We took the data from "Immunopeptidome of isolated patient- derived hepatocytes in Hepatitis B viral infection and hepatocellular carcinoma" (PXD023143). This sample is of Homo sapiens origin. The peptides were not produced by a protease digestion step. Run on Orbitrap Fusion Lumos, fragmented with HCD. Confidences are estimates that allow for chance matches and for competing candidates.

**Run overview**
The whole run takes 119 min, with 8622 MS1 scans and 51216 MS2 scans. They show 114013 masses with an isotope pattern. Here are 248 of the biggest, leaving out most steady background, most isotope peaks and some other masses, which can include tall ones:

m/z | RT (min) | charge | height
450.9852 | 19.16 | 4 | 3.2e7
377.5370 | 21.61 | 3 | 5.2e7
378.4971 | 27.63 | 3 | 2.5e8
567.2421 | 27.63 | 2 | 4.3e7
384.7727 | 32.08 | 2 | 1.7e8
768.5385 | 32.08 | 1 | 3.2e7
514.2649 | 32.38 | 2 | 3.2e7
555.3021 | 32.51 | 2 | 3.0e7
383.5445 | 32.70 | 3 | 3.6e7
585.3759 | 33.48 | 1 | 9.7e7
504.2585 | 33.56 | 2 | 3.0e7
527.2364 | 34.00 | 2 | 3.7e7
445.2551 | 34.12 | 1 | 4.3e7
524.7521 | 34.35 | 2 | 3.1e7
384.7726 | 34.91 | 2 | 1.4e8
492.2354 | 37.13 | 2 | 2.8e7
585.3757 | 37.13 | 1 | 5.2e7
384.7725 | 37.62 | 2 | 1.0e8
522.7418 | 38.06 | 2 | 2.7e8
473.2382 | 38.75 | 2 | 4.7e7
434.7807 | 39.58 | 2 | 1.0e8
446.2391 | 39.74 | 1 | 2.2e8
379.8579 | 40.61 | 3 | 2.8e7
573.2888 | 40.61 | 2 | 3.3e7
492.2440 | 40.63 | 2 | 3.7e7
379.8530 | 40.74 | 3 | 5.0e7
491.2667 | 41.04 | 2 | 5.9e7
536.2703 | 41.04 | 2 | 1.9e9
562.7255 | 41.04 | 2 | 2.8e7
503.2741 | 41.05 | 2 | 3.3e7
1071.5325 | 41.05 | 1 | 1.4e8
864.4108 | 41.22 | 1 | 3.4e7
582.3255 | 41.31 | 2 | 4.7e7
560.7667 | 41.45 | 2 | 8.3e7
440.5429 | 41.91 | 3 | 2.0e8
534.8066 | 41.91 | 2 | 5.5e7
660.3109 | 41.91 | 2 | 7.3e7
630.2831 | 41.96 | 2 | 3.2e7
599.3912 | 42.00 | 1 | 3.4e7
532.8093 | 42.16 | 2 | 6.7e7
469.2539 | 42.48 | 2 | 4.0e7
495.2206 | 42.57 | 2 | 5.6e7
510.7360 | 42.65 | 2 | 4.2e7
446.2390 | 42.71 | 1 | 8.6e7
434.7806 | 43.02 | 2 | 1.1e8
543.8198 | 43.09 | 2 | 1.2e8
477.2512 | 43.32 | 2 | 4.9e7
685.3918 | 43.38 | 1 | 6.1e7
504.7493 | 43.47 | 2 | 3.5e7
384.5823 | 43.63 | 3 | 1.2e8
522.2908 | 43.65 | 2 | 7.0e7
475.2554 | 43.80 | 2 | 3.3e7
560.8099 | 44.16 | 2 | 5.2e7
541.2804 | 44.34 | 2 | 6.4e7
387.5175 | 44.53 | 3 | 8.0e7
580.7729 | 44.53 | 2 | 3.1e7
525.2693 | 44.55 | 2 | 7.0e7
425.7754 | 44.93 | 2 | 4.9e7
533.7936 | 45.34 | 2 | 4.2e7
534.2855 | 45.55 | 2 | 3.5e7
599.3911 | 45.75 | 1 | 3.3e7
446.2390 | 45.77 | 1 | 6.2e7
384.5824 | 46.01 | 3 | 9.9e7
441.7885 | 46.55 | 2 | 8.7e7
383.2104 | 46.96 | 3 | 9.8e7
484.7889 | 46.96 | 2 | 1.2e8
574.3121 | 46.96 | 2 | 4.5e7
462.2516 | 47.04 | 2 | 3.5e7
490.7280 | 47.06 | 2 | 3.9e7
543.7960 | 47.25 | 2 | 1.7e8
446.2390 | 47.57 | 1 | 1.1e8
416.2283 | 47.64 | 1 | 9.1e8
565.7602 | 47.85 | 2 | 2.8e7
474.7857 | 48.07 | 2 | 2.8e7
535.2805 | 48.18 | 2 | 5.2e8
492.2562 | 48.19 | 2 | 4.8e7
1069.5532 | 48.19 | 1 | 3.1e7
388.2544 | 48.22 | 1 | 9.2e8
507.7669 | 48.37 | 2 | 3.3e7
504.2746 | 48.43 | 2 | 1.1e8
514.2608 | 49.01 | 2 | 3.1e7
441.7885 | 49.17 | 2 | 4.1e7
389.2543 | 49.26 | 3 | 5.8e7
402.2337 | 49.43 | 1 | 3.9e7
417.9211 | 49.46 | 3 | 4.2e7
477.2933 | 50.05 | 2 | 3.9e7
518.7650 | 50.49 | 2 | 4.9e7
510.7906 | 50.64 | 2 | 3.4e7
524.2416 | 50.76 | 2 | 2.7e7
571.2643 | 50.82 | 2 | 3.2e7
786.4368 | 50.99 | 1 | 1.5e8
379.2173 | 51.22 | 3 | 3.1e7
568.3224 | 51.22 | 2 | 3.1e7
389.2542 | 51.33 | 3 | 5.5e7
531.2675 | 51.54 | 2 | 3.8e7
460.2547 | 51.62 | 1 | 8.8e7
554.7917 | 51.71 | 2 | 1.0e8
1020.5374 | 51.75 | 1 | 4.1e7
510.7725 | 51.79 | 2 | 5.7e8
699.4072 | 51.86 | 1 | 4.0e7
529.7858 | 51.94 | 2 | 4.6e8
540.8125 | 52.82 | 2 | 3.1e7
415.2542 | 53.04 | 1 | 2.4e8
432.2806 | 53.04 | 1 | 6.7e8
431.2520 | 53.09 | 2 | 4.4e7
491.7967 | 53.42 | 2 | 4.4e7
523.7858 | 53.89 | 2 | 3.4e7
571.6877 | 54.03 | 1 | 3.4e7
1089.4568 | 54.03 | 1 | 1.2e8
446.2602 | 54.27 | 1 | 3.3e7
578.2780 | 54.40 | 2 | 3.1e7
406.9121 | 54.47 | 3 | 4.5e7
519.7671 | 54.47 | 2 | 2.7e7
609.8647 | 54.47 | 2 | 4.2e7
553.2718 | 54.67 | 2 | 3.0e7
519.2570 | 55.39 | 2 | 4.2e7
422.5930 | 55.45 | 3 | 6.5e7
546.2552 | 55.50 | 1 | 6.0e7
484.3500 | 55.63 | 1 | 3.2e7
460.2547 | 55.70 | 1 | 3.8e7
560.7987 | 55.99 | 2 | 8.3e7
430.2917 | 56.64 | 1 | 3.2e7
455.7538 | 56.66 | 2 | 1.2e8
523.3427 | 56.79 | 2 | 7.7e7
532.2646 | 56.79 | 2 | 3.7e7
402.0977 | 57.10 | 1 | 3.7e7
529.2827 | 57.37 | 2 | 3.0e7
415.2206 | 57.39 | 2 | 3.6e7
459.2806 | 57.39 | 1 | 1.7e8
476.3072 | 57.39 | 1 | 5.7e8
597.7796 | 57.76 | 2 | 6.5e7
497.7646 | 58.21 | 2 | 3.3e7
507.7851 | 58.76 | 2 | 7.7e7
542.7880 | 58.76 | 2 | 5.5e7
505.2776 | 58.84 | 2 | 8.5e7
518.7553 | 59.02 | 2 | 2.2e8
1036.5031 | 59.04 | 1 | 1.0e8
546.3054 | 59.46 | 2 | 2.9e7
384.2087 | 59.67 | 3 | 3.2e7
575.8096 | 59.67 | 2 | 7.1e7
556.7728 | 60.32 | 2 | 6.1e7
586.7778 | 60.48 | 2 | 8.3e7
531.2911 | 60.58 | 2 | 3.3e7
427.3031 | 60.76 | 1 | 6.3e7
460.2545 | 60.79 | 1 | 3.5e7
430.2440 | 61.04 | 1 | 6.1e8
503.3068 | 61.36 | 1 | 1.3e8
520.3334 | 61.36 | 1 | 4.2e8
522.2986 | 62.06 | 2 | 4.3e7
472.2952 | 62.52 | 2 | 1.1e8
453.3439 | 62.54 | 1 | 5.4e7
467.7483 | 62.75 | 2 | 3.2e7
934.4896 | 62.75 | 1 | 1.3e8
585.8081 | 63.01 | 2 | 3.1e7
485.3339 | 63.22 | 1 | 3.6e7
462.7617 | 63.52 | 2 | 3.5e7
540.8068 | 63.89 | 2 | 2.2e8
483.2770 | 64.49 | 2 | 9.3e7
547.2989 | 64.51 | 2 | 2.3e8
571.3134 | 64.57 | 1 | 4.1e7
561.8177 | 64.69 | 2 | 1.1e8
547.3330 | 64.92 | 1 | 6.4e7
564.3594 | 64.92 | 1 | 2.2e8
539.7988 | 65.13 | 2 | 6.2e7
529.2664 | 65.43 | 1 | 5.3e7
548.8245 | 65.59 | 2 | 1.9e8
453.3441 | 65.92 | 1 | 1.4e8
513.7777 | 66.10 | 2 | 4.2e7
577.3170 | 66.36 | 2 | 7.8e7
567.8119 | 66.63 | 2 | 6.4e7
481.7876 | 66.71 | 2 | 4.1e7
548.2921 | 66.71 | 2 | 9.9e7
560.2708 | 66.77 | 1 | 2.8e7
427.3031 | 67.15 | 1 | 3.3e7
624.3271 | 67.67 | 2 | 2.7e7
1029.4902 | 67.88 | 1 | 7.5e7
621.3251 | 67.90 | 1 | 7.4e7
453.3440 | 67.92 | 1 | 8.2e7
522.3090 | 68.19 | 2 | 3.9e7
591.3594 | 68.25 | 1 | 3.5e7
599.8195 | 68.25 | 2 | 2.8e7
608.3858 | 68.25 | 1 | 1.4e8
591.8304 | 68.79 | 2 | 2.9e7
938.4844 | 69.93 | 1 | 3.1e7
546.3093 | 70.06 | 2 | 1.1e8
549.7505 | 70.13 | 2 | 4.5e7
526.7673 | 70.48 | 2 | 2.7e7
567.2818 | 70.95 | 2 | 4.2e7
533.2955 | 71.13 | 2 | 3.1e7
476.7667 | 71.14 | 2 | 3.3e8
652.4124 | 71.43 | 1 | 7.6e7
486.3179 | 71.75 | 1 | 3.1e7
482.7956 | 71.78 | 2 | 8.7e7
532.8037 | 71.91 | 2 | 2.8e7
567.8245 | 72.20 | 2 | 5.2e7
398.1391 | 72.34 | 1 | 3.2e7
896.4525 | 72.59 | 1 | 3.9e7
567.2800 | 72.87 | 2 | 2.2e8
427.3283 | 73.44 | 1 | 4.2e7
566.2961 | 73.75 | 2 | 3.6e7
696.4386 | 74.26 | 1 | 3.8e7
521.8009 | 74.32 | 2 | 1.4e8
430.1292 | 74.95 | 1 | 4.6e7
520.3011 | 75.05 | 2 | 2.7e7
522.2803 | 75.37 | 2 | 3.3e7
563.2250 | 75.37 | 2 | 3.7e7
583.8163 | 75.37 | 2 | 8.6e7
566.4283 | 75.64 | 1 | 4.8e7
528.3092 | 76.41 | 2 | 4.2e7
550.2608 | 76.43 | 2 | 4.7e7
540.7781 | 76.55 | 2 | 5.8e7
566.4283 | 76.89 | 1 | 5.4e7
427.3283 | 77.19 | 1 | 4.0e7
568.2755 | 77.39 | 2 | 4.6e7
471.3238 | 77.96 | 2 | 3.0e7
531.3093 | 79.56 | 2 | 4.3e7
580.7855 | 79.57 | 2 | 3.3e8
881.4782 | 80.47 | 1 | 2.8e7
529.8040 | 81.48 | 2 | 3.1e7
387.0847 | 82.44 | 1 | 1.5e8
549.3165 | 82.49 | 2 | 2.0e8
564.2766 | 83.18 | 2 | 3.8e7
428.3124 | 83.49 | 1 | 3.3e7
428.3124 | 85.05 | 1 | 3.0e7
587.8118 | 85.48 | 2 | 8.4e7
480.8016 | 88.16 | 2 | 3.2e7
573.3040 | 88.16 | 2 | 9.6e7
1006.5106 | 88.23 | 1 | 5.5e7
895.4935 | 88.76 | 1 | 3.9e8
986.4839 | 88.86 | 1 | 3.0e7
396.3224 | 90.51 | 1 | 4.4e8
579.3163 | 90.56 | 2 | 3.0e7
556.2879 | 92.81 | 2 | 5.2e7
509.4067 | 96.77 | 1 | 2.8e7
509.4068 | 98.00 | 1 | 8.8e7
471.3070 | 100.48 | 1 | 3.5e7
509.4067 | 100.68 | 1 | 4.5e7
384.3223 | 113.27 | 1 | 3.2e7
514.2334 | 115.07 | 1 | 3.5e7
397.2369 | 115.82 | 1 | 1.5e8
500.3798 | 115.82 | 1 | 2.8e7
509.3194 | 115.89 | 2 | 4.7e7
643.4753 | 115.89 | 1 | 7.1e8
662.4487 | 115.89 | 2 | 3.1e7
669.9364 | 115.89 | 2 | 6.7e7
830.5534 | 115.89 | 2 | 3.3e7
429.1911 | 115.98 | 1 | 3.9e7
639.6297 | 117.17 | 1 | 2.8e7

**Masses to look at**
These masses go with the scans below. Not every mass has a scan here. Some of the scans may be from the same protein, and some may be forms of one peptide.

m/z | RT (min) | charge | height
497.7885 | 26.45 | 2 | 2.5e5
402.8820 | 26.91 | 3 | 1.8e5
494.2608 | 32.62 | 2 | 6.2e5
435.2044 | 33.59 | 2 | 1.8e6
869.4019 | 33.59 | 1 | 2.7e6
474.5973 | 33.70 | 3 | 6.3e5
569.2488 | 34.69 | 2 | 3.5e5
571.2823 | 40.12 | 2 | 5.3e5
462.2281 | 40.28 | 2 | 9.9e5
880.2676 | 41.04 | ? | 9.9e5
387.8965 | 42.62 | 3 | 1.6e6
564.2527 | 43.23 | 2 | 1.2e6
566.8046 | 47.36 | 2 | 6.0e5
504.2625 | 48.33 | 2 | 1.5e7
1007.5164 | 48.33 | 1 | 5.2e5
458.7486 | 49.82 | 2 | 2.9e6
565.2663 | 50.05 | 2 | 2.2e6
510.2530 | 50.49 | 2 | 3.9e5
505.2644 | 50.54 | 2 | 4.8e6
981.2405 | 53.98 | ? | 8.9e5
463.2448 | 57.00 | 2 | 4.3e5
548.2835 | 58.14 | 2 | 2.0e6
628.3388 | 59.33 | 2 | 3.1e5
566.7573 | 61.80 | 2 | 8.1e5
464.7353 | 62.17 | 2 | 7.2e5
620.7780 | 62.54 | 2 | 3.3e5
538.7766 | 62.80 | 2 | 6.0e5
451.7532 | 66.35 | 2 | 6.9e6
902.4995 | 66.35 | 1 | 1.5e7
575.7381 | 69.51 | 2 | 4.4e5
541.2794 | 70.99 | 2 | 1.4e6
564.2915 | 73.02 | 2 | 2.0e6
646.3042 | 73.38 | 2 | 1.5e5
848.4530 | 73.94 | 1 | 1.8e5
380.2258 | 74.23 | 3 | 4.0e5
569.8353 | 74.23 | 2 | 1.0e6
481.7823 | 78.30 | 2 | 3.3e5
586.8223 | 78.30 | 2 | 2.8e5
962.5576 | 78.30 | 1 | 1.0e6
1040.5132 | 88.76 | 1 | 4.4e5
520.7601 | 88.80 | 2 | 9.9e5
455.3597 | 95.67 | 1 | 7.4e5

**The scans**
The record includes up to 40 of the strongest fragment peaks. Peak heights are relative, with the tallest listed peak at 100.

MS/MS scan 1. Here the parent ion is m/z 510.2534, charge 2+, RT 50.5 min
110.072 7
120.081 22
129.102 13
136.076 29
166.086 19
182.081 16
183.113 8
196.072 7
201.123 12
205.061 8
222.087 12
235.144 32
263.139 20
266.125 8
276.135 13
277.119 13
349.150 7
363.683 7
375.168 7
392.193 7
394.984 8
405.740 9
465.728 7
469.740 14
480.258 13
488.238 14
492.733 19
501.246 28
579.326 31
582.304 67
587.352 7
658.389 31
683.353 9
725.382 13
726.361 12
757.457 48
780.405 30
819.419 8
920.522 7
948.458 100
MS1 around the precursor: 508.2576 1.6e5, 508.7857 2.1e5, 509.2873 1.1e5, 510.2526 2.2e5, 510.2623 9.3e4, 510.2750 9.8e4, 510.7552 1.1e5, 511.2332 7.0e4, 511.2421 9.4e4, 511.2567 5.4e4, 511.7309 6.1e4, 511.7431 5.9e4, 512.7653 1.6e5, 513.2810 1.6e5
Candidates, best first:
1. HQTIVM[Oxidation]QF | very strong
Protein: Hsp90 co-chaperone Cdc37 (CDC37, Q16543)
Ions assigned: 579.326 = b5, 501.246 = precursor-H2O 2+, 120.081 = immonium F, 166.086 = y1, 277.119 = y2-NH3, 480.258 = b4, 276.135 = y2-H2O, 726.361 = b6, 266.125 = b2, 375.168 = internal VM[Oxidation]Q, 363.683 = b6 2+, 110.072 = immonium H

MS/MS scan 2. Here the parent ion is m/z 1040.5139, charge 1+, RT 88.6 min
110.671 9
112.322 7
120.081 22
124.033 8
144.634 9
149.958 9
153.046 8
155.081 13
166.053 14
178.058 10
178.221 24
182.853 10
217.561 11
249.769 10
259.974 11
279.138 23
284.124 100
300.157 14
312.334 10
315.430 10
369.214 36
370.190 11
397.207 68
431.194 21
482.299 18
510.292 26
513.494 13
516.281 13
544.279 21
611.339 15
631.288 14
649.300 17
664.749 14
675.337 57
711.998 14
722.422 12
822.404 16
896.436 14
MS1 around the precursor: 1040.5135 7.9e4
Candidates, best first:
1. FAFPGEILM[Oxidation] | very strong
Protein: Excitatory amino acid transporter 3 (SLC1A1, P43005)
Ions assigned: 284.124 = internal PGE, 397.207 = internal PGEI, 675.337 = y6, 510.292 = internal PGEIL, 279.138 = y2, 120.081 = immonium F, 431.194 = internal FPGE, 649.300 = b6, 822.404 = y7, 611.339 = y6-CH4SO, 300.157 = internal GEI, 631.288 = b6-H2O, 166.053 = y1

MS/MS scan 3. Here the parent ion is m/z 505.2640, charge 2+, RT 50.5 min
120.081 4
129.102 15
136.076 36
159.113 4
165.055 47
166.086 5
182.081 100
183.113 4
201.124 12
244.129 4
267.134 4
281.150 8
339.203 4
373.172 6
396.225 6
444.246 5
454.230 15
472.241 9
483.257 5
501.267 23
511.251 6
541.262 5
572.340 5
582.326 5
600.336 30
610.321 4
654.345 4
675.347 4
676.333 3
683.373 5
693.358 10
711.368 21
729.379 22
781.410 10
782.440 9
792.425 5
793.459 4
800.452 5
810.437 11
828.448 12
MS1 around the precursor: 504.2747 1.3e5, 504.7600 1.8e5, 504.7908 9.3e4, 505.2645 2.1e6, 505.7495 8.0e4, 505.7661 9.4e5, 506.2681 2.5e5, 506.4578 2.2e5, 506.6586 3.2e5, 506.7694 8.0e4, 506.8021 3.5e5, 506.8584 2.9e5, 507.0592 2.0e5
Candidates, best first:
1. EVKDSLGVY | very strong
Protein: TRPM8 channel-associated factor 1 (TCAF1, Q9Y4C2)
Ions assigned: 182.081 = y1, 136.076 = immonium Y, 729.379 = b7, 711.368 = b7-H2O, 454.230 = b4-H2O, 828.448 = b8, 201.124 = a2, 810.437 = b8-H2O, 781.410 = y7, 472.241 = b4, 281.150 = y2, 373.172 = internal DSLG, 800.452 = a8, 444.246 = a4, 541.262 = b5-H2O, 339.203 = b3-H2O, 654.345 = b6-H2O, 244.129 = internal KD

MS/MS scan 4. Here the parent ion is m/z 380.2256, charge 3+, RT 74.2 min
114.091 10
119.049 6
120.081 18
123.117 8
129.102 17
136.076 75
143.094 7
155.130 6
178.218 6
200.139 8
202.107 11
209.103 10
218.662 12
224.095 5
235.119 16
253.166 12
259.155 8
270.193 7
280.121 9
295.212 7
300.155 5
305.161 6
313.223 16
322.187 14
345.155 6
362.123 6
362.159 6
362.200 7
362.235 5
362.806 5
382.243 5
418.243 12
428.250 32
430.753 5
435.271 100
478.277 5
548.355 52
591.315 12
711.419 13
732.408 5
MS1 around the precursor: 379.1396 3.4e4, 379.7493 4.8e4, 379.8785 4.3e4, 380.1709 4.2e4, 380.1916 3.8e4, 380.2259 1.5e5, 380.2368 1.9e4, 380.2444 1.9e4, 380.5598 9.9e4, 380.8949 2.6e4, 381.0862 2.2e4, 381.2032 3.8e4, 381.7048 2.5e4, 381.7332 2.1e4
Candidates, best first:
1. KAIDYIRFL | very strong
Protein: Sterol regulatory element-binding protein 1 (SREBF1, P36956)
Ions assigned: 435.271 = y3, 136.076 = immonium Y, 548.355 = y4, 428.250 = b4, 120.081 = immonium F, 313.223 = b3, 711.419 = y5, 591.315 = b5, 418.243 = y3-NH3, 114.091 = y1-H2O, 200.139 = b2, 295.212 = b3-H2O, 270.193 = internal IR, 430.753 = b7 2+, 300.155 = internal AID

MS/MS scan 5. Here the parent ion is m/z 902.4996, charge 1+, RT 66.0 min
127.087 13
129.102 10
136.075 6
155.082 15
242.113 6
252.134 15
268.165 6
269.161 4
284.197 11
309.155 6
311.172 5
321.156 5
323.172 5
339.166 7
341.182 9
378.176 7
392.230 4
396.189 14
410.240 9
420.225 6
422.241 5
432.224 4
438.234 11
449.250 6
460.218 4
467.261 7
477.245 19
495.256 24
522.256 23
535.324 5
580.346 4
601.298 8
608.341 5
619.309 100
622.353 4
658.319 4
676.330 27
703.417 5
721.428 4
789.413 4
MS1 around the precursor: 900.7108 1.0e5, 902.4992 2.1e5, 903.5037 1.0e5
Candidates, best first:
1. ILGPPGSVY | very strong
Protein: Ubiquitin-conjugating enzyme E2 E3 (UBE2E3, Q969T4) (or a close relative)
Ions assigned: 619.309 = y6, 676.330 = y7, 522.256 = y5, 155.082 = internal GP, 252.134 = internal GPP, 127.087 = internal GP-CO, 284.197 = b3, 438.234 = internal PPGSV, 341.182 = internal PGSV, 601.298 = y6-H2O, 339.166 = internal PPGS, 268.165 = internal LGP, 309.155 = internal GPPG, 242.113 = internal PGS, 136.075 = immonium Y, 703.417 = b8-H2O, 535.324 = b6, 622.353 = b7, 658.319 = y7-H2O, 789.413 = y8, 721.428 = b8

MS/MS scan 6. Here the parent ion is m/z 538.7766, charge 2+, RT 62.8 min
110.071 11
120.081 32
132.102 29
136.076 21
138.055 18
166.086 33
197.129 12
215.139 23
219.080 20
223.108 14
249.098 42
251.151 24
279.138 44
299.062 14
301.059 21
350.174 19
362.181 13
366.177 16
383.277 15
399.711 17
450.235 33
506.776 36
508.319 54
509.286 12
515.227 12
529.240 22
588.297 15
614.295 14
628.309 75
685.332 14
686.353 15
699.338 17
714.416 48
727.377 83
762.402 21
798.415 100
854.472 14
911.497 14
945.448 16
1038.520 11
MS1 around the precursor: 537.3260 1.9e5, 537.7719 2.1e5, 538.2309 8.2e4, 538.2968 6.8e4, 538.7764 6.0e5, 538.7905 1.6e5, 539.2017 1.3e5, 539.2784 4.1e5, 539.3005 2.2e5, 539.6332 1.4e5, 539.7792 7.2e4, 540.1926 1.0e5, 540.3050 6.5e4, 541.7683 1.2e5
Candidates, best first:
1. IHDYVVAM[Oxidation]L | very strong
Protein: Sedoheptulokinase (SHPK, Q9UHJ6)
Ions assigned: 798.415 = b7, 727.377 = b6, 628.309 = b5, 279.138 = y2, 506.776 = precursor-CH4SO 2+, 132.102 = y1, 251.151 = b2, 215.139 = y2-CH4SO, 529.240 = b4, 762.402 = y7-CH4SO, 136.076 = immonium Y, 219.080 = internal AM[Oxidation], 350.174 = y3, 399.711 = b7 2+, 366.177 = b3, 945.448 = b8, 515.227 = internal HDYV, 110.071 = immonium H

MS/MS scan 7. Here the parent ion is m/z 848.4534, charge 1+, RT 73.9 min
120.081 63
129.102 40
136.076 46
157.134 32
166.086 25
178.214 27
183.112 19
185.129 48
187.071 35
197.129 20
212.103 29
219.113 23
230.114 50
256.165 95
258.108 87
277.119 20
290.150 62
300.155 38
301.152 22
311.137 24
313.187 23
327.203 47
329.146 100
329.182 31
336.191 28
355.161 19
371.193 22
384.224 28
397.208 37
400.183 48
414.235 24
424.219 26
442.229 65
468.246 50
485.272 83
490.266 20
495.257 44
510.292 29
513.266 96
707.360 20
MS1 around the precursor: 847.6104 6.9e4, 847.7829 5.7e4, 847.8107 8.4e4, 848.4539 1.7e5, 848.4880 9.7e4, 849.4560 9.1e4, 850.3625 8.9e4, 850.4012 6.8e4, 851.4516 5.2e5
Candidates, best first:
1. ALAAGEIGF | very strong
Protein: Vacuolar protein sorting-associated protein 35 (VPS35, Q96QK1)
Ions assigned: 329.146 = internal AAGE, 513.266 = b6, 256.165 = b3, 258.108 = internal AGE, 485.272 = a6, 120.081 = immonium F, 185.129 = b2, 327.203 = b4, 495.257 = b6-H2O, 300.155 = internal GEI, 157.134 = a2, 336.191 = y3, 384.224 = b5, 166.086 = y1, 313.187 = internal LAAG, 371.193 = internal AGEI

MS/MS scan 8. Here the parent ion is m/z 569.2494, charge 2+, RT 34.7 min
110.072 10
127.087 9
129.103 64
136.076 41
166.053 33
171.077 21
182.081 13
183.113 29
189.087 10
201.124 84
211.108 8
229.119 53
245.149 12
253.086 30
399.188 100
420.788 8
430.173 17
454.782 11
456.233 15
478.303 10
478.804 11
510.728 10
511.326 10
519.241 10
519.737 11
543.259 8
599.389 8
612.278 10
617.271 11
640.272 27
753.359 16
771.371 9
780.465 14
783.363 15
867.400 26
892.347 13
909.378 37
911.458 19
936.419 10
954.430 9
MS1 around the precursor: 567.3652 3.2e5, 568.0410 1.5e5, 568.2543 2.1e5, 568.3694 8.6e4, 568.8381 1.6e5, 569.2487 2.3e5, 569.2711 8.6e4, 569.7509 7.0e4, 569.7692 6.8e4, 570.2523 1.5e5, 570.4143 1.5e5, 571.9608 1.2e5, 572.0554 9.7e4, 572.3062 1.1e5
Candidates, best first:
1. EVYEHINSM[Oxidation] | very strong
Protein: Cytochrome P450 4X1 (CYP4X1, Q8N118)
Ions assigned: 201.124 = a2, 229.119 = b2, 136.076 = immonium Y, 909.378 = y7, 166.053 = y1, 253.086 = y2, 640.272 = b5-H2O, 867.400 = b7-H2O, 430.173 = internal YEH, 753.359 = b6-H2O, 892.347 = y7-NH3, 617.271 = y5, 110.072 = immonium H, 189.087 = y2-CH4SO, 771.371 = b6, 954.430 = b8-H2O, 211.108 = b2-H2O, 543.259 = internal YEHI

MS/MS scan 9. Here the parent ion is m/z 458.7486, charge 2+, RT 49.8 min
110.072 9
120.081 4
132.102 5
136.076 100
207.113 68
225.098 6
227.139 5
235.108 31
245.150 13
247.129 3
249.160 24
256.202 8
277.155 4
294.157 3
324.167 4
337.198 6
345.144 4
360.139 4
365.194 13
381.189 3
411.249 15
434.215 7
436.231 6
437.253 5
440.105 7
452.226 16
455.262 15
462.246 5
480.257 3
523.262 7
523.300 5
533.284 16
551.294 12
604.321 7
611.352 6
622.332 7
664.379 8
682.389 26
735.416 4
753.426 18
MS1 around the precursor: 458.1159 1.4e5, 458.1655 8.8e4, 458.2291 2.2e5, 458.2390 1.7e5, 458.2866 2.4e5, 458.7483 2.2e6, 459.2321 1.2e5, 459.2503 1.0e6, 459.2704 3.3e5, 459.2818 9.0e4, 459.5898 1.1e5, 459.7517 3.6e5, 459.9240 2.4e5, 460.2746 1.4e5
Candidates, best first:
1. YAAGVHSVL | very strong
Protein: AP-5 complex subunit zeta-1 (AP5Z1, O43299)
Ions assigned: 136.076 = immonium Y, 207.113 = a2, 235.108 = b2, 682.389 = y7, 753.426 = y8, 455.262 = y4, 365.194 = internal AGVH, 110.072 = immonium H, 664.379 = y7-H2O, 611.352 = y6, 225.098 = internal HS, 132.102 = y1, 437.253 = y4-H2O, 735.416 = y8-H2O, 324.167 = internal VHS, 294.157 = internal GVH, 381.189 = internal GVHS

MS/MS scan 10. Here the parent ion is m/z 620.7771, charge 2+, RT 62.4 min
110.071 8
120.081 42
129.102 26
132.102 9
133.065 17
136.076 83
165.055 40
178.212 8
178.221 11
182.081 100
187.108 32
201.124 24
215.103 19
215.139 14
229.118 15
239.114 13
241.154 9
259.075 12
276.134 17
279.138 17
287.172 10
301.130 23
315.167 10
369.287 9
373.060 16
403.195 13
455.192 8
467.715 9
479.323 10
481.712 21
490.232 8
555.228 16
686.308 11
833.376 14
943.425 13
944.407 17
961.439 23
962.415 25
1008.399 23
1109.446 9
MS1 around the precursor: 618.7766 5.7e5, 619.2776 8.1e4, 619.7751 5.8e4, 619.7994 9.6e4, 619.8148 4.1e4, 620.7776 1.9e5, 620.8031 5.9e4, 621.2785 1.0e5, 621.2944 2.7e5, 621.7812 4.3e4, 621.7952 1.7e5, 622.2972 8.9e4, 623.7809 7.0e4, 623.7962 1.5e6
Candidates, best first:
1. YHHTFFEM[Oxidation]L | very strong
Protein: Alanine--tRNA ligase, cytoplasmic (AARS1, P49588)
Ions assigned: 136.076 = immonium Y, 120.081 = immonium F, 962.415 = b7, 301.130 = b2, 481.712 = b7 2+, 279.138 = y2, 944.407 = b7-H2O, 555.228 = b8 2+, 215.139 = y2-CH4SO, 833.376 = b6, 686.308 = b5, 132.102 = y1, 1109.446 = b8, 110.071 = immonium H

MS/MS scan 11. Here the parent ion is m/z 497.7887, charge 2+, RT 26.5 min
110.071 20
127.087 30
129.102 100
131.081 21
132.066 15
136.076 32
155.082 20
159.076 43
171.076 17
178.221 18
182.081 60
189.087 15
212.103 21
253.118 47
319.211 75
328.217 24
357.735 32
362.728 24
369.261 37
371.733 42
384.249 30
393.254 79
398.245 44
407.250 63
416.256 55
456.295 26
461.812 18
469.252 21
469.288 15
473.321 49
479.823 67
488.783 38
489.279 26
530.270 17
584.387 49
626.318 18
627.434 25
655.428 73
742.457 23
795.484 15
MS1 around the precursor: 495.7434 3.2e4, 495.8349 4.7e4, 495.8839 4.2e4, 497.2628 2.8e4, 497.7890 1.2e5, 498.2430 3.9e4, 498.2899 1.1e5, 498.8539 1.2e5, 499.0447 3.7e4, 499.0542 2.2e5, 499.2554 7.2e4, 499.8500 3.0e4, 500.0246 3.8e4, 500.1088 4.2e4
Candidates, best first:
1. RVISKASAY | very strong
Protein: InaD-like protein (PATJ, Q8NI35)
Ions assigned: 319.211 = b6-H2O 2+, 655.428 = b6, 407.250 = b8 2+, 182.081 = y1, 584.387 = b5, 253.118 = y2, 398.245 = b8-H2O 2+, 159.076 = internal AS, 371.733 = b7 2+, 488.783 = precursor-H2O 2+, 369.261 = b3, 136.076 = immonium Y, 489.279 = precursor-NH3 2+, 456.295 = b4, 627.434 = a6, 362.728 = b7-H2O 2+, 328.217 = b6 2+, 742.457 = b7, 131.081 = internal AS-CO, 626.318 = y6, 795.484 = b8-H2O

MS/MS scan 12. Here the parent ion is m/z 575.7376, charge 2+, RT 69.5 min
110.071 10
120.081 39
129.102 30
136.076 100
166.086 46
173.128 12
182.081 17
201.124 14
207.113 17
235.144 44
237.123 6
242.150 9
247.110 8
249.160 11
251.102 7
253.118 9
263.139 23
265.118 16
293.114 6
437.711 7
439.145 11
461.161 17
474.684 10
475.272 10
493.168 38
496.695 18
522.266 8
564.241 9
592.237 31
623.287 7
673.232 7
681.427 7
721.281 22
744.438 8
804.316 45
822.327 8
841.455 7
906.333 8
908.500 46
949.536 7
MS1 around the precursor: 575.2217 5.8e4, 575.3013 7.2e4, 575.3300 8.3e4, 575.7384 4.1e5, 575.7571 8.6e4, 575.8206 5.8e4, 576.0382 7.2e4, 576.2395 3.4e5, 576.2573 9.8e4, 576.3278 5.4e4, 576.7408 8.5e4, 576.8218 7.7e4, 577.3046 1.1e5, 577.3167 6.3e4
Candidates, best first:
1. [Gln->pyro-Glu]-QHDEVETYF | very strong
Protein: Thimet oligopeptidase (THOP1, P52888)
Ions assigned: 136.076 = immonium Y, 166.086 = y1, 804.316 = b7-H2O, 120.081 = immonium F, 493.168 = b4, 592.237 = b5, 721.281 = b6, 265.118 = internal TY, 110.071 = immonium H, 564.241 = a5, 822.327 = b7, 247.110 = internal TY-H2O, 237.123 = internal TY-CO

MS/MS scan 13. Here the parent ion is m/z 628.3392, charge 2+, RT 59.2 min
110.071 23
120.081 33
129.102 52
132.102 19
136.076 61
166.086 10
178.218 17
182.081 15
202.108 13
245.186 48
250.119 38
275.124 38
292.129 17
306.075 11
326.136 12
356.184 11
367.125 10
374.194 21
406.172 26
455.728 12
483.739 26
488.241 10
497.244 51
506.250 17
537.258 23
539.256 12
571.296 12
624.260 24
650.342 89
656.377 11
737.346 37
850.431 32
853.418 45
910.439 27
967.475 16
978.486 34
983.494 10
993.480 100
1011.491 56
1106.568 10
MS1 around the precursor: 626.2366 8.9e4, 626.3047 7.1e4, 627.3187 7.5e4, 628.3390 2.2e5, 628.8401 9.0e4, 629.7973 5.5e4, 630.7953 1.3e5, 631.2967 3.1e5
Candidates, best first: unknown

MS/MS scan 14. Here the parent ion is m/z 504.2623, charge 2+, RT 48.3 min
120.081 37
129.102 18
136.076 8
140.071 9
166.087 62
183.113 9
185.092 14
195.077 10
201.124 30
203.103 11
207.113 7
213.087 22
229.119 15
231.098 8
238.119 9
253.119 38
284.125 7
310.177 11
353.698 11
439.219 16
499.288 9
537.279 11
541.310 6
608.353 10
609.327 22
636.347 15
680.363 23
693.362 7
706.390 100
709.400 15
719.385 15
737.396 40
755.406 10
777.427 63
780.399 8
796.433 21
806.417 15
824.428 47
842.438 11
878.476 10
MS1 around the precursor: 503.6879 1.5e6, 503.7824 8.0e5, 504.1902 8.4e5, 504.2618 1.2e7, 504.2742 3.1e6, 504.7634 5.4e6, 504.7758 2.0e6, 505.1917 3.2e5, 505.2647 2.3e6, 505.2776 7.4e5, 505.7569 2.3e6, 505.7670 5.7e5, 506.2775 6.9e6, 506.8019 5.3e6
Candidates, best first:
1. ETAPRVTSF | very strong
Protein: Protein cordon-bleu (COBL, O75128)
Ions assigned: 706.390 = y6, 777.427 = y7, 166.087 = y1, 824.428 = b8-H2O, 737.396 = b7-H2O, 253.119 = y2, 120.081 = immonium F, 201.124 = internal VT, 213.087 = b2-H2O, 636.347 = b6-H2O, 203.103 = a2, 537.279 = b5-H2O, 842.438 = b8, 353.698 = y6 2+, 878.476 = y8, 755.406 = b7, 183.113 = internal VT-H2O, 231.098 = b2, 284.125 = b3-H2O, 541.310 = internal PRVTS

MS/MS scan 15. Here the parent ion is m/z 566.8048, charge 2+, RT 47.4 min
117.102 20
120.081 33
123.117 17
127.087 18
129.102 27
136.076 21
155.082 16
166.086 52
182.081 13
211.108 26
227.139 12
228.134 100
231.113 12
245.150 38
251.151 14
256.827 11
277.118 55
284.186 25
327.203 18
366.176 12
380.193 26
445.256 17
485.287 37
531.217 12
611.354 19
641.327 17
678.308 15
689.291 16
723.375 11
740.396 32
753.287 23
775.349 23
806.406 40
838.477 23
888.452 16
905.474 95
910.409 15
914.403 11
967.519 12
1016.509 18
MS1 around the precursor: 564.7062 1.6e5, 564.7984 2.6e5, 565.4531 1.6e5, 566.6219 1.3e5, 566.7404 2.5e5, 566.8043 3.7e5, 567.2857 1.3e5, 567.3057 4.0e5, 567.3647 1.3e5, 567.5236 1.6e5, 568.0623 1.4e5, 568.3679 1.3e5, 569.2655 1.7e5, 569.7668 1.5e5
Candidates, best first:
1. VQVKGPTQEF | very strong
Protein: Alpha-2-macroglobulin (A2M, P01023)
Ions assigned: 228.134 = b2, 905.474 = y8, 277.118 = y2-H2O, 166.086 = y1, 806.406 = y7, 120.081 = immonium F, 211.108 = b2-NH3, 838.477 = b8, 327.203 = b3, 127.087 = internal GP-CO, 1016.509 = y9-NH3, 155.082 = internal GP, 888.452 = y8-NH3, 678.308 = y6, 967.519 = b9

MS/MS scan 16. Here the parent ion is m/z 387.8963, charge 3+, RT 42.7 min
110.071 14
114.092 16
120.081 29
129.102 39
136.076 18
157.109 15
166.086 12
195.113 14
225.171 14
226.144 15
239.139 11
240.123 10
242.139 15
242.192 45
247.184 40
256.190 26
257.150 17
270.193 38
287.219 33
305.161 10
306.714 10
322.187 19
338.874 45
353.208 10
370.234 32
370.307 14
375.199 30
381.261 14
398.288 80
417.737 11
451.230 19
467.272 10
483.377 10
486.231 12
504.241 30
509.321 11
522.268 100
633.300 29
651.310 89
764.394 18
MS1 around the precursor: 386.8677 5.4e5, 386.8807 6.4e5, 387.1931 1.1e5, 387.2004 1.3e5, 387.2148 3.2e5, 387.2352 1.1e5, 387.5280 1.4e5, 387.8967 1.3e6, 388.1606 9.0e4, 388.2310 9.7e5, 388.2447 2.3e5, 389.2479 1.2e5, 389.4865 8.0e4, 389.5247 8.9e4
Candidates, best first:
1. RIKLEAERF | very strong
Protein: Serine--tRNA ligase, cytoplasmic (SARS1, P49591)
Ions assigned: 522.268 = y4, 651.310 = y5, 398.288 = b3, 247.184 = b4-H2O 2+, 270.193 = b2, 120.081 = immonium F, 633.300 = y5-H2O, 256.190 = b4 2+, 451.230 = y3, 322.187 = y2, 764.394 = y6, 381.261 = b3-NH3, 486.231 = internal EAER, 166.086 = y1, 305.161 = y2-NH3

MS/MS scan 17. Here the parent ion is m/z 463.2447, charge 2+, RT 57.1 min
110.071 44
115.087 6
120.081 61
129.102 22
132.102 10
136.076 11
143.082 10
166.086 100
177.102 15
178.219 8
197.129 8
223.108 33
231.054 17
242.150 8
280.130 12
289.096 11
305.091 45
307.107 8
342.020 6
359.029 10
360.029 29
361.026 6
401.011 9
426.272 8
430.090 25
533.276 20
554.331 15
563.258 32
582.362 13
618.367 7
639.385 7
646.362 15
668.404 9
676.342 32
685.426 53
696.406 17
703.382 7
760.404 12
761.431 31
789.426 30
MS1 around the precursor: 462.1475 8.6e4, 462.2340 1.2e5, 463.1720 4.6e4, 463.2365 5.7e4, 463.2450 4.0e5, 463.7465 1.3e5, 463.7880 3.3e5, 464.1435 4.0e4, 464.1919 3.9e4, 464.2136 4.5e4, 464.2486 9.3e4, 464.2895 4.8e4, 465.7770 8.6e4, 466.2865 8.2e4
Candidates, best first:
1. KM[Oxidation]LSGIGGF | very strong
Protein: HLA class II histocompatibility antigen, DQ beta 1 chain (HLA-DQB1, P01920) (or a close relative)
Ions assigned: 166.086 = y1, 120.081 = immonium F, 223.108 = y2, 533.276 = b5, 696.406 = b8-CH4SO, 646.362 = b6, 582.362 = b6-CH4SO, 760.404 = b8, 280.130 = y3, 639.385 = b7-CH4SO, 618.367 = a6, 703.382 = b7

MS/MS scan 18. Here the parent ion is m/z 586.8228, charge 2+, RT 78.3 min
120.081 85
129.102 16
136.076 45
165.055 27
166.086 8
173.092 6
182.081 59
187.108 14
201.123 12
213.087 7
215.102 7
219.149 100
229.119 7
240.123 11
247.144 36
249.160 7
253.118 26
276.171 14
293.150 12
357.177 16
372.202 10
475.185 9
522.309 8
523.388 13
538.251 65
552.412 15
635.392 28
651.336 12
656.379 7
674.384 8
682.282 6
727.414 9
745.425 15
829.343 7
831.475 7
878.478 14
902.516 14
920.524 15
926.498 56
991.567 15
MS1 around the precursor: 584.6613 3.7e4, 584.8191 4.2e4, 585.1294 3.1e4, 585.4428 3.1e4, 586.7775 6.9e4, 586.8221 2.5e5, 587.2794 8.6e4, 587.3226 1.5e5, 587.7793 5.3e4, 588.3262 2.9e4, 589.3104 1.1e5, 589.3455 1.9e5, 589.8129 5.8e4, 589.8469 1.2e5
Candidates, best first:
1. FVFKIPSTAY | very strong
Protein: Phospholipid-transporting ATPase ABCA1 (ABCA1, O95477)
Ions assigned: 219.149 = a2, 120.081 = immonium F, 538.251 = y5, 182.081 = y1, 926.498 = y8, 136.076 = immonium Y, 247.144 = b2, 635.392 = b5, 253.118 = y2, 357.177 = internal PSTA, 920.524 = b8, 991.567 = b9, 276.171 = internal FK, 902.516 = b8-H2O, 651.336 = y6, 522.309 = b4, 173.092 = internal TA

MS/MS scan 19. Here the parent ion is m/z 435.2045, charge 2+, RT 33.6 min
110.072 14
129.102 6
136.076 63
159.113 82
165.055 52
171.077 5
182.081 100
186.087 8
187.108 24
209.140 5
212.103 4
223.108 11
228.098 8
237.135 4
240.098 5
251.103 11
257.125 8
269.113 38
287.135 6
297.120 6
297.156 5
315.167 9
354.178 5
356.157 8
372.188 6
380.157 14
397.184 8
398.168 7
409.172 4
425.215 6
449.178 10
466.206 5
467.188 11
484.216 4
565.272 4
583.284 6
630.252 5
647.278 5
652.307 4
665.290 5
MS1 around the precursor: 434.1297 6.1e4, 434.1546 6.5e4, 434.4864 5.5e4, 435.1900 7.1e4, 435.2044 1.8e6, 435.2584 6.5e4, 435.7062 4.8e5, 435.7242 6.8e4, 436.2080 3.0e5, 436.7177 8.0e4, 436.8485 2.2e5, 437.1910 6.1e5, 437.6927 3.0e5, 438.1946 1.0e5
Candidates, best first:
1. SVQGAGTSY | very strong
Protein: CASP8 and FADD-like apoptosis regulator (CFLAR, O15519)
Ions assigned: 182.081 = y1, 159.113 = a2, 136.076 = immonium Y, 269.113 = y2, 187.108 = b2, 251.103 = y2-H2O, 315.167 = b3, 257.125 = internal QGA, 186.087 = internal QG, 425.215 = b5-H2O, 372.188 = b4, 583.284 = b7-H2O, 287.135 = internal GAGT, 354.178 = b4-H2O, 297.156 = b3-H2O, 665.290 = y7-H2O, 409.172 = y4-H2O

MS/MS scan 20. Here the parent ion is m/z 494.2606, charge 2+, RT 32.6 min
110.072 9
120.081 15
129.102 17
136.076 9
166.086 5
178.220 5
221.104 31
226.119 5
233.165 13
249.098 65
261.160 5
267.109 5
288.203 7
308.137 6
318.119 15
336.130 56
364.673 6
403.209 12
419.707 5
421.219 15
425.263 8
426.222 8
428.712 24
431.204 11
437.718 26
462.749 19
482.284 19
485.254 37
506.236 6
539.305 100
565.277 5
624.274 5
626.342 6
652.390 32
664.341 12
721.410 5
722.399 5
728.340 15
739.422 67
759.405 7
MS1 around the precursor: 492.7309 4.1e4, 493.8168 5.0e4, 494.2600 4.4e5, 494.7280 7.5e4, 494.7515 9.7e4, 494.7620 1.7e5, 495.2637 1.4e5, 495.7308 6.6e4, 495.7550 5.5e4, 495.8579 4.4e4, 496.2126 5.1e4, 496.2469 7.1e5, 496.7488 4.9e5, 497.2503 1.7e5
Candidates, best first:
1. [Gln->pyro-Glu]-QHSLGGHRL | very strong
Protein: Speckle targeted PIP5K1A-regulated poly(A) polymerase (TUT1, Q9H6E5)
Ions assigned: 539.305 = y5, 739.422 = y7, 249.098 = b2, 336.130 = b3, 485.254 = precursor-H2O 2+, 652.390 = y6, 221.104 = a2, 428.712 = b8 2+, 482.284 = y4, 318.119 = b3-H2O, 431.204 = b4-H2O, 110.072 = immonium H, 425.263 = y3, 288.203 = y2, 308.137 = a3, 506.236 = b5, 722.399 = y7-NH3, 419.707 = b8-H2O 2+, 721.410 = y7-H2O

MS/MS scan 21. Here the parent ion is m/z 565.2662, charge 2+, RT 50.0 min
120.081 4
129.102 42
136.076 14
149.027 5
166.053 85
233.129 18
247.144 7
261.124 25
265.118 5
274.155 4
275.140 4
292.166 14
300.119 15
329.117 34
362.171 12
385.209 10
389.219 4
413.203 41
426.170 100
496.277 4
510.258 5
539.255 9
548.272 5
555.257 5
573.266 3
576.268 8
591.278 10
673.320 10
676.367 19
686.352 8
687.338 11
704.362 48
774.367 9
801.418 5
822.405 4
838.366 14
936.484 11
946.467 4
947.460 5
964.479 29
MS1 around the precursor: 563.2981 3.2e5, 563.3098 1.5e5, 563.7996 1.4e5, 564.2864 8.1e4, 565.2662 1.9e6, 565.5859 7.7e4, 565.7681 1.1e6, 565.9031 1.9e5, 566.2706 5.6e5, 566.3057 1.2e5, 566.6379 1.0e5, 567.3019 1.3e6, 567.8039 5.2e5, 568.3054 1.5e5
Candidates, best first:
1. KYPSDLPYM[Oxidation] | very strong
Protein: Transcriptional regulator ERG (ERG, P11308)
Ions assigned: 426.170 = y3, 166.053 = y1, 704.362 = b6, 413.203 = internal PSDL, 329.117 = y2, 964.479 = b8, 261.124 = internal YP, 676.367 = a6, 233.129 = internal YP-CO, 300.119 = internal PSD, 838.366 = y7, 292.166 = b2, 136.076 = immonium Y, 362.171 = y3-CH4SO, 936.484 = a8, 687.338 = b6-NH3, 591.278 = b5, 673.320 = internal PSDLPY, 774.367 = y7-CH4SO, 539.255 = y4, 686.352 = b6-H2O, 801.418 = b7, 947.460 = b8-NH3, 265.118 = y2-CH4SO, 510.258 = internal PSDLP, 274.155 = b2-H2O, 946.467 = b8-H2O, 275.140 = b2-NH3, 389.219 = b3, 573.266 = b5-H2O

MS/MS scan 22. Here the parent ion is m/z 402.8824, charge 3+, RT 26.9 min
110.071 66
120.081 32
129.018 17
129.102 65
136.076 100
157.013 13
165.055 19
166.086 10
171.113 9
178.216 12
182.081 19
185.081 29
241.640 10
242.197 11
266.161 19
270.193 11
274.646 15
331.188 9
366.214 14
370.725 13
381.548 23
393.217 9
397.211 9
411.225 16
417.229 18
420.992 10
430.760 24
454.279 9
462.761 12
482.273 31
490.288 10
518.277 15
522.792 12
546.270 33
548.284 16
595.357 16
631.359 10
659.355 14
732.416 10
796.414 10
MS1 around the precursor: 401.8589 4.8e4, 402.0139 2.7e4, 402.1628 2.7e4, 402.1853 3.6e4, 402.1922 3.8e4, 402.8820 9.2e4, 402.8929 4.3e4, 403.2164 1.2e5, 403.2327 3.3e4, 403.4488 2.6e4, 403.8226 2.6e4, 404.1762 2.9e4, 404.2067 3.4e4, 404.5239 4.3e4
Candidates, best first:
1. RIM[Oxidation]ELHKTY | very strong
Protein: Band 4.1-like protein 1 (EPB41L1, Q9H4G0)
Ions assigned: 136.076 = immonium Y, 110.071 = immonium H, 546.270 = b4, 482.273 = b4-CH4SO, 381.548 = precursor-CH4SO 3+, 182.081 = y1, 266.161 = internal HK, 417.229 = b3, 595.357 = b5-CH4SO, 548.284 = y4, 411.225 = y3, 274.646 = y4 2+, 518.277 = a4, 659.355 = b5, 462.761 = b7 2+, 270.193 = b2, 242.197 = a2, 732.416 = b6-CH4SO, 631.359 = a5, 796.414 = b6, 393.217 = y3-H2O, 397.211 = precursor-NH3 3+, 331.188 = y5 2+

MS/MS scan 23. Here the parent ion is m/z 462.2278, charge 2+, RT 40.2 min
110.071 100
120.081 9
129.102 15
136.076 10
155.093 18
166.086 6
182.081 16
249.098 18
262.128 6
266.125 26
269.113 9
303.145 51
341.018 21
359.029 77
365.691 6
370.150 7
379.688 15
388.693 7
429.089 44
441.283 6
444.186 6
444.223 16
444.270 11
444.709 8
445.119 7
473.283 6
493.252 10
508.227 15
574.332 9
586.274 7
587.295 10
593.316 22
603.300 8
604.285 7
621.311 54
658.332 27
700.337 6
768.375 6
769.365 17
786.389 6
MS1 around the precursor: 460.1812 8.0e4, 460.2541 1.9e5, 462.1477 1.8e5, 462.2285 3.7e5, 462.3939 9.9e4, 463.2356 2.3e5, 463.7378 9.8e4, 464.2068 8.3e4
Candidates, best first:
1. HQAGGGIHF | very strong
Protein: Probable imidazolonepropionase (AMDHD1, Q96NU7)
Ions assigned: 110.071 = immonium H, 621.311 = b7, 303.145 = y2, 658.332 = y7, 266.125 = b2, 593.316 = a7, 249.098 = b2-NH3, 769.365 = y8-NH3, 508.227 = b6, 379.688 = b8 2+, 587.295 = y6, 120.081 = immonium F, 603.300 = b7-H2O, 604.285 = b7-NH3, 166.086 = y1, 786.389 = y8

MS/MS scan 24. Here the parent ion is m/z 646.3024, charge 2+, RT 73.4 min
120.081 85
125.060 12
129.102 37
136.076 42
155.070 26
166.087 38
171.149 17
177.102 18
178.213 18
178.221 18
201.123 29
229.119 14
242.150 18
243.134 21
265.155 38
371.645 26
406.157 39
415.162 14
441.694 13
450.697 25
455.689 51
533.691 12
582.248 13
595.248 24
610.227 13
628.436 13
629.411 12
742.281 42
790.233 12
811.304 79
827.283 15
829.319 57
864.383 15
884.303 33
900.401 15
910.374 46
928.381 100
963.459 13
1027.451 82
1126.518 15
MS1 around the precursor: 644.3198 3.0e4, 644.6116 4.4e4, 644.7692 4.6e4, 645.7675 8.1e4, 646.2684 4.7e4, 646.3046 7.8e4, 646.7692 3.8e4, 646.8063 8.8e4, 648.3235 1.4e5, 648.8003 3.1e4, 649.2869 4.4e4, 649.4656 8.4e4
Candidates, best first:
1. NHDDLM[Oxidation]SVVVF | very strong
Protein: Bridge-like lipid transfer protein family member 3B (BLTP3B, A0JNW5)
Ions assigned: 928.381 = b8, 120.081 = immonium F, 1027.451 = b9, 811.304 = b7-H2O, 829.319 = b7, 455.689 = b8-H2O 2+, 910.374 = b8-H2O, 742.281 = b6, 406.157 = b7-H2O 2+, 265.155 = y2, 166.087 = y1, 201.123 = internal DL-CO, 371.645 = b6 2+, 595.248 = b5, 864.383 = b8-CH4SO, 1126.518 = b10, 415.162 = b7 2+, 229.119 = internal DL, 963.459 = b9-CH4SO

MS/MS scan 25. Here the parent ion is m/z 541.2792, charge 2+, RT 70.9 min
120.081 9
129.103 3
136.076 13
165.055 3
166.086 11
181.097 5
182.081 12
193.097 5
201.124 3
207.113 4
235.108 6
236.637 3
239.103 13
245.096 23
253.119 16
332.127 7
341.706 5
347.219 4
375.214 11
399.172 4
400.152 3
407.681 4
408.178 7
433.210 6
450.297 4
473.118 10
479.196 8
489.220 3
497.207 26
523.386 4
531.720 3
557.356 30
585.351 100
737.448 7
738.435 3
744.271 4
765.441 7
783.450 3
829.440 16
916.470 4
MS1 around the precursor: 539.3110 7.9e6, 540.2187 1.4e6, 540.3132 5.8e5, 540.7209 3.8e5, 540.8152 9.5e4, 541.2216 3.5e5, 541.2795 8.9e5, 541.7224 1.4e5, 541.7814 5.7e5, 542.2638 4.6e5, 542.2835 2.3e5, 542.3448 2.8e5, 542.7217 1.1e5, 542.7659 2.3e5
Candidates, best first:
1. RAFPLPM[Oxidation]SF | very strong
Protein: Sedoheptulokinase (SHPK, Q9UHJ6)
Ions assigned: 585.351 = b5, 557.356 = a5, 497.207 = y4, 245.096 = internal PM[Oxidation], 829.440 = b7, 253.119 = y2, 166.086 = y1, 375.214 = b3, 120.081 = immonium F, 479.196 = y4-H2O, 332.127 = internal PM[Oxidation]S, 765.441 = b7-CH4SO, 433.210 = y4-CH4SO, 235.108 = y2-H2O, 341.706 = b6 2+, 916.470 = b8, 347.219 = a3, 400.152 = y3, 236.637 = b4 2+

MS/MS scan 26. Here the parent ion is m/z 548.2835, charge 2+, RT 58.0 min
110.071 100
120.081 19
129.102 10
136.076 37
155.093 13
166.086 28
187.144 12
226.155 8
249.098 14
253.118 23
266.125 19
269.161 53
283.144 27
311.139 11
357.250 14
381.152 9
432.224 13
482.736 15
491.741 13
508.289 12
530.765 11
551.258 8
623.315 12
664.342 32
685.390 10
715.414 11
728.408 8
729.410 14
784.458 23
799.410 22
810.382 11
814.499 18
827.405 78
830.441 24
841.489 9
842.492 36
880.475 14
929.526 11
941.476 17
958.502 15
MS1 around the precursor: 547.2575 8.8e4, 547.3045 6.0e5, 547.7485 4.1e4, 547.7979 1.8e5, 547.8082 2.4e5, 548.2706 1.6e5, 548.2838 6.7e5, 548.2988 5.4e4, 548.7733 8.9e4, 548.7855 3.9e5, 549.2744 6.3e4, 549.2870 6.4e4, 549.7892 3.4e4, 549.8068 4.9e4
Candidates, best first:
1. HQDLGLYHL | very strong
Protein: Baculoviral IAP repeat-containing protein 1 (NAIP, Q13075)
Ions assigned: 110.071 = immonium H, 827.405 = b7, 269.161 = y2, 136.076 = immonium Y, 664.342 = b6, 830.441 = y7, 799.410 = a7, 266.125 = b2, 941.476 = y8-NH3, 482.736 = b8 2+, 958.502 = y8, 249.098 = b2-NH3, 432.224 = y3, 810.382 = b7-NH3, 715.414 = y6, 381.152 = b3, 551.258 = b5

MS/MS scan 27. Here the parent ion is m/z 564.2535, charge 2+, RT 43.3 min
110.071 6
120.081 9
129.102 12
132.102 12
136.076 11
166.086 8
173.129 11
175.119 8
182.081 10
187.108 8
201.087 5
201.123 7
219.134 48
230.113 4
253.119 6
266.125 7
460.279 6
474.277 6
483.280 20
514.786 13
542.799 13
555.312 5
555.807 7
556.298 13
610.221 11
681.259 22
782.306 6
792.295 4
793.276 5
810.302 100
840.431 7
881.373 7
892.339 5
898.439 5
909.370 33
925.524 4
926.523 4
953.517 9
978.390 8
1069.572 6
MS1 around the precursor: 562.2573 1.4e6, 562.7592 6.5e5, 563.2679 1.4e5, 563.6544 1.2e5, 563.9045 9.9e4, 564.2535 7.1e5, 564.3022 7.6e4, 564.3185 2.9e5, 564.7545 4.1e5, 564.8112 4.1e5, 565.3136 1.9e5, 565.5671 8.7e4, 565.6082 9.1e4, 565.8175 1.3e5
Candidates, best first:
1. HQNDDAEVSL | very strong
Protein: FACT complex subunit SSRP1 (SSRP1, Q08945)
Ions assigned: 810.302 = b7, 219.134 = y2, 909.370 = b8, 681.259 = b6, 132.102 = y1, 610.221 = b5, 978.390 = b9-H2O, 187.108 = internal VS, 266.125 = b2, 881.373 = a8, 201.123 = y2-H2O, 782.306 = a7, 110.071 = immonium H, 793.276 = b7-NH3, 892.339 = b8-NH3, 201.087 = internal AE, 792.295 = b7-H2O

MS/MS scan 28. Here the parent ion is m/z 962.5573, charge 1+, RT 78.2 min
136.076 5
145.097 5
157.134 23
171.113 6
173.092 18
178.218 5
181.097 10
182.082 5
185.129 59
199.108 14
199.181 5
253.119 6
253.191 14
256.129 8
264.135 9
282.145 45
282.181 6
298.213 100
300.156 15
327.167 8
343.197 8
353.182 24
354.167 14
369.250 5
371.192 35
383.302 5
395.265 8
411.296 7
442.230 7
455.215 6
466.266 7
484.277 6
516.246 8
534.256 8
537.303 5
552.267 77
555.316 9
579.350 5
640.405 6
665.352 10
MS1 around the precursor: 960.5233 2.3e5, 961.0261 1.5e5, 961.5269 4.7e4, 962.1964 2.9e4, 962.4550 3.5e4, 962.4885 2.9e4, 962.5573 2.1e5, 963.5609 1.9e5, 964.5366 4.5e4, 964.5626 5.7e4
Candidates, best first:
1. AILLPTTAY | very strong
Protein: Probable imidazolonepropionase (AMDHD1, Q96NU7)
Ions assigned: 298.213 = b3, 552.267 = y5, 185.129 = b2, 282.145 = internal PTT-H2O, 371.192 = internal PTTA, 157.134 = a2, 173.092 = internal TA, 300.156 = internal PTT, 354.167 = y3, 199.108 = internal PT, 181.097 = internal PT-H2O, 665.352 = y6, 534.256 = y5-H2O, 411.296 = b4, 253.119 = y2, 171.113 = internal PT-CO, 455.215 = y4, 145.097 = internal TA-CO, 136.076 = immonium Y, 182.082 = y1, 383.302 = a4

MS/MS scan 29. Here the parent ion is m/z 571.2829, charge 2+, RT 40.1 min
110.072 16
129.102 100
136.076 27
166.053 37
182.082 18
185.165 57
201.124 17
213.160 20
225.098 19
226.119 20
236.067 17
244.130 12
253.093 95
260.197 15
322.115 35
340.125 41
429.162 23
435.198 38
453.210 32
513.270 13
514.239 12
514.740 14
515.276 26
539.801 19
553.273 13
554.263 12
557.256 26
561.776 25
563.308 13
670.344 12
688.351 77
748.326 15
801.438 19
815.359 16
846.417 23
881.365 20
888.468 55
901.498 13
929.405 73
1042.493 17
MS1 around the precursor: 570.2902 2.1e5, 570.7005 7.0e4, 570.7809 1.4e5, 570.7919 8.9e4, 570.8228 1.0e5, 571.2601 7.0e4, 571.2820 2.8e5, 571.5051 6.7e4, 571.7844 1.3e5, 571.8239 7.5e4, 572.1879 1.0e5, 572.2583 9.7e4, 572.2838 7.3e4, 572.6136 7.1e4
Candidates, best first:
1. VLNSKVGM[Oxidation]DY | strong
Protein: Thimet oligopeptidase (THOP1, P52888)
Ions assigned: 929.405 = y8, 185.165 = a2, 136.076 = immonium Y, 213.160 = b2, 182.082 = y1, 1042.493 = y9, 815.359 = y7
Likely interfering peptide: DHSLPESDKI, charge 2, m/z 570.78; its peaks: 253.093 = b2, 260.197 = y2, 340.125 = b3, 453.210 = b4, 688.351 = y6, 801.438 = y7, 881.365 = b8, 888.468 = y8

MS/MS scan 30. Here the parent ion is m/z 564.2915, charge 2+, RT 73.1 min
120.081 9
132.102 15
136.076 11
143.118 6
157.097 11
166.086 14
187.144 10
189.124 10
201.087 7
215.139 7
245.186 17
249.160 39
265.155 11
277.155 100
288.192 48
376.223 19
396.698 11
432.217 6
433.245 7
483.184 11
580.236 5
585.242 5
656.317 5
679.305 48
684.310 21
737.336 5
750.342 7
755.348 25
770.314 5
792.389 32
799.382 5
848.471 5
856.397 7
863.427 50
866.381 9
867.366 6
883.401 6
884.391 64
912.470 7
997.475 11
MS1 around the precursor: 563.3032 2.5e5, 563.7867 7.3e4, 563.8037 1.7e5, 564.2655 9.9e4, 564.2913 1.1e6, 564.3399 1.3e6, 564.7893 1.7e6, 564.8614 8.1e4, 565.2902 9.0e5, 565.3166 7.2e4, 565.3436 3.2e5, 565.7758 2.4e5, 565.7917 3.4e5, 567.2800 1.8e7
Candidates, best first:
1. THEDPVIAVF | very strong
Protein: GATOR1 complex protein NPRL3 (NPRL3, Q12980)
Ions assigned: 863.427 = b8, 679.305 = b6, 792.389 = b7, 166.086 = y1, 483.184 = b4, 396.698 = b7 2+, 265.155 = y2, 120.081 = immonium F, 432.217 = b8 2+, 580.236 = b5
Likely interfering peptide: EHFNGVAELL, charge 2, m/z 564.79; its peaks: 132.102 = y1, 245.186 = y2, 585.242 = b5, 684.310 = b6, 755.348 = b7, 884.391 = b8, 997.475 = b9

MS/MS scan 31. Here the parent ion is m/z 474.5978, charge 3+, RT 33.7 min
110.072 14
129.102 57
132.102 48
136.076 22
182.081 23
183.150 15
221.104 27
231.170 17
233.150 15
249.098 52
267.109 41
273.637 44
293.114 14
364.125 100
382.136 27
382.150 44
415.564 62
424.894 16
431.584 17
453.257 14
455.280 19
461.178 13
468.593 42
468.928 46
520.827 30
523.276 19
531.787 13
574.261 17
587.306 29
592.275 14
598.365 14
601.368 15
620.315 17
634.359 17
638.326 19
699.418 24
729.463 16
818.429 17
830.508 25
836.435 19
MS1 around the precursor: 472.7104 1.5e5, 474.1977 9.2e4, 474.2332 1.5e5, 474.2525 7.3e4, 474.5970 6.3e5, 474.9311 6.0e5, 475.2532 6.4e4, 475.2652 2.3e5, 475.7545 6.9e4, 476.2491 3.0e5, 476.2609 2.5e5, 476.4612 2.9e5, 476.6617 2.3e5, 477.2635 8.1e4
Candidates, best first:
1. EHDPITKNKQVL | very strong
Protein: Signal transducer and activator of transcription 1-alpha/beta (STAT1, P42224)
Ions assigned: 364.125 = b3-H2O, 249.098 = b2-H2O, 132.102 = y1, 468.928 = precursor-H2O 3+ 13C, 468.593 = precursor-H2O 3+, 267.109 = b2, 520.827 = y9 2+, 587.306 = b10-H2O 2+, 382.136 = b3, 830.508 = y7, 523.276 = b9-H2O 2+, 231.170 = y2, 431.584 = y11 3+, 574.261 = b5-H2O, 729.463 = y6, 601.368 = y5, 110.072 = immonium H, 592.275 = b5, 461.178 = b4-H2O

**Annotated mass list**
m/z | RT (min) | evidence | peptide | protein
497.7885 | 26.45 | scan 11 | RVISKASAY | PATJ
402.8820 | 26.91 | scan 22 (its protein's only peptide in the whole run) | RIM[Oxidation]ELHKTY | EPB41L1 (rests on one peptide)
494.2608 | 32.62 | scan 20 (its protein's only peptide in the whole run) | [Gln->pyro-Glu]-QHSLGGHRL | TUT1 (rests on one peptide)
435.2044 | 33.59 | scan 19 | SVQGAGTSY | CFLAR
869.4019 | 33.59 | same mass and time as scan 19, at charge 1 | SVQGAGTSY | CFLAR
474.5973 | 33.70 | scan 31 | EHDPITKNKQVL | STAT1
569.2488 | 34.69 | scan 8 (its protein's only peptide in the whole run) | EVYEHINSM[Oxidation] | CYP4X1 (rests on one peptide)
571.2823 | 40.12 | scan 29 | VLNSKVGM[Oxidation]DY | THOP1
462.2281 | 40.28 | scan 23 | HQAGGGIHF | AMDHD1
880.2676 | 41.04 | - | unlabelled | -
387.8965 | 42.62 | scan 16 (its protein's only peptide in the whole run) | RIKLEAERF | SARS1 (rests on one peptide)
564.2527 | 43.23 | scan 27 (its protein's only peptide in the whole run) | HQNDDAEVSL | SSRP1 (rests on one peptide)
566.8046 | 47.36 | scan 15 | VQVKGPTQEF | A2M
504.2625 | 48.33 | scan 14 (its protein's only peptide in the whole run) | ETAPRVTSF | COBL (rests on one peptide)
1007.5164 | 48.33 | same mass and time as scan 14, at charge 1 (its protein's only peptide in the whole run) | ETAPRVTSF | COBL (rests on one peptide)
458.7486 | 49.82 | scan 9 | YAAGVHSVL | AP5Z1
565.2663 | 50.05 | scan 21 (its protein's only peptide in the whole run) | KYPSDLPYM[Oxidation] | ERG (rests on one peptide)
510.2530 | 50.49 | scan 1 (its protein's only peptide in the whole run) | HQTIVM[Oxidation]QF | CDC37 (rests on one peptide)
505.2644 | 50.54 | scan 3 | EVKDSLGVY | TCAF1
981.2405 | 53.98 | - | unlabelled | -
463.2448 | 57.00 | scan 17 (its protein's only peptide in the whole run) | KM[Oxidation]LSGIGGF | HLA-DQB1 (or a close relative) (rests on one peptide)
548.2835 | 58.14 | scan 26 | HQDLGLYHL | NAIP
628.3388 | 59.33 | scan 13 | unlabelled | -
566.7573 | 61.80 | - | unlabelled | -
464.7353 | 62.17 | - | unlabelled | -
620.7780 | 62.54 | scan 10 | YHHTFFEM[Oxidation]L | AARS1
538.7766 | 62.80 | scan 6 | IHDYVVAM[Oxidation]L | SHPK
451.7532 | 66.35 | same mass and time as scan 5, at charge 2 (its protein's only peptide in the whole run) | ILGPPGSVY | UBE2E3 (or a close relative) (rests on one peptide)
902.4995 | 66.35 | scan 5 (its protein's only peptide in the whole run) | ILGPPGSVY | UBE2E3 (or a close relative) (rests on one peptide)
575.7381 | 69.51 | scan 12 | [Gln->pyro-Glu]-QHDEVETYF | THOP1
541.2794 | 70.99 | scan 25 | RAFPLPM[Oxidation]SF | SHPK
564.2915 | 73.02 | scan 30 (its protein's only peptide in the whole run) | THEDPVIAVF | NPRL3 (rests on one peptide)
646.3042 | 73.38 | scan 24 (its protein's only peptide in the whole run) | NHDDLM[Oxidation]SVVVF | BLTP3B (rests on one peptide)
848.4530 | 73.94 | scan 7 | ALAAGEIGF | VPS35
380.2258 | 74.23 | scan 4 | KAIDYIRFL | SREBF1
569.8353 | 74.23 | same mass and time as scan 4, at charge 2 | KAIDYIRFL | SREBF1
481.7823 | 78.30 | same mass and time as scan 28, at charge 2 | AILLPTTAY | AMDHD1
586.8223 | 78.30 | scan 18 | FVFKIPSTAY | ABCA1
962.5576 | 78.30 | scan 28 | AILLPTTAY | AMDHD1
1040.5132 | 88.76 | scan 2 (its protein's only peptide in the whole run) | FAFPGEILM[Oxidation] | SLC1A1 (rests on one peptide)
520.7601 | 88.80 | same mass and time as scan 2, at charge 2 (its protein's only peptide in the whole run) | FAFPGEILM[Oxidation] | SLC1A1 (rests on one peptide)
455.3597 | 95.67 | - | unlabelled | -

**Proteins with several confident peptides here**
- Scans 6 and 25: 2 peptides of Sedoheptulokinase (SHPK, Q9UHJ6). These scans cover residues 178-186 and 446-454 of its 478 residues.
- Scans 12 and 29: 2 peptides of Thimet oligopeptidase (THOP1, P52888). These scans cover residues 464-472 and 632-641 of its 689 residues.
- Scans 23 and 28: 2 peptides of Probable imidazolonepropionase (AMDHD1, Q96NU7). These scans cover residues 113-121 and 302-310 of its 426 residues.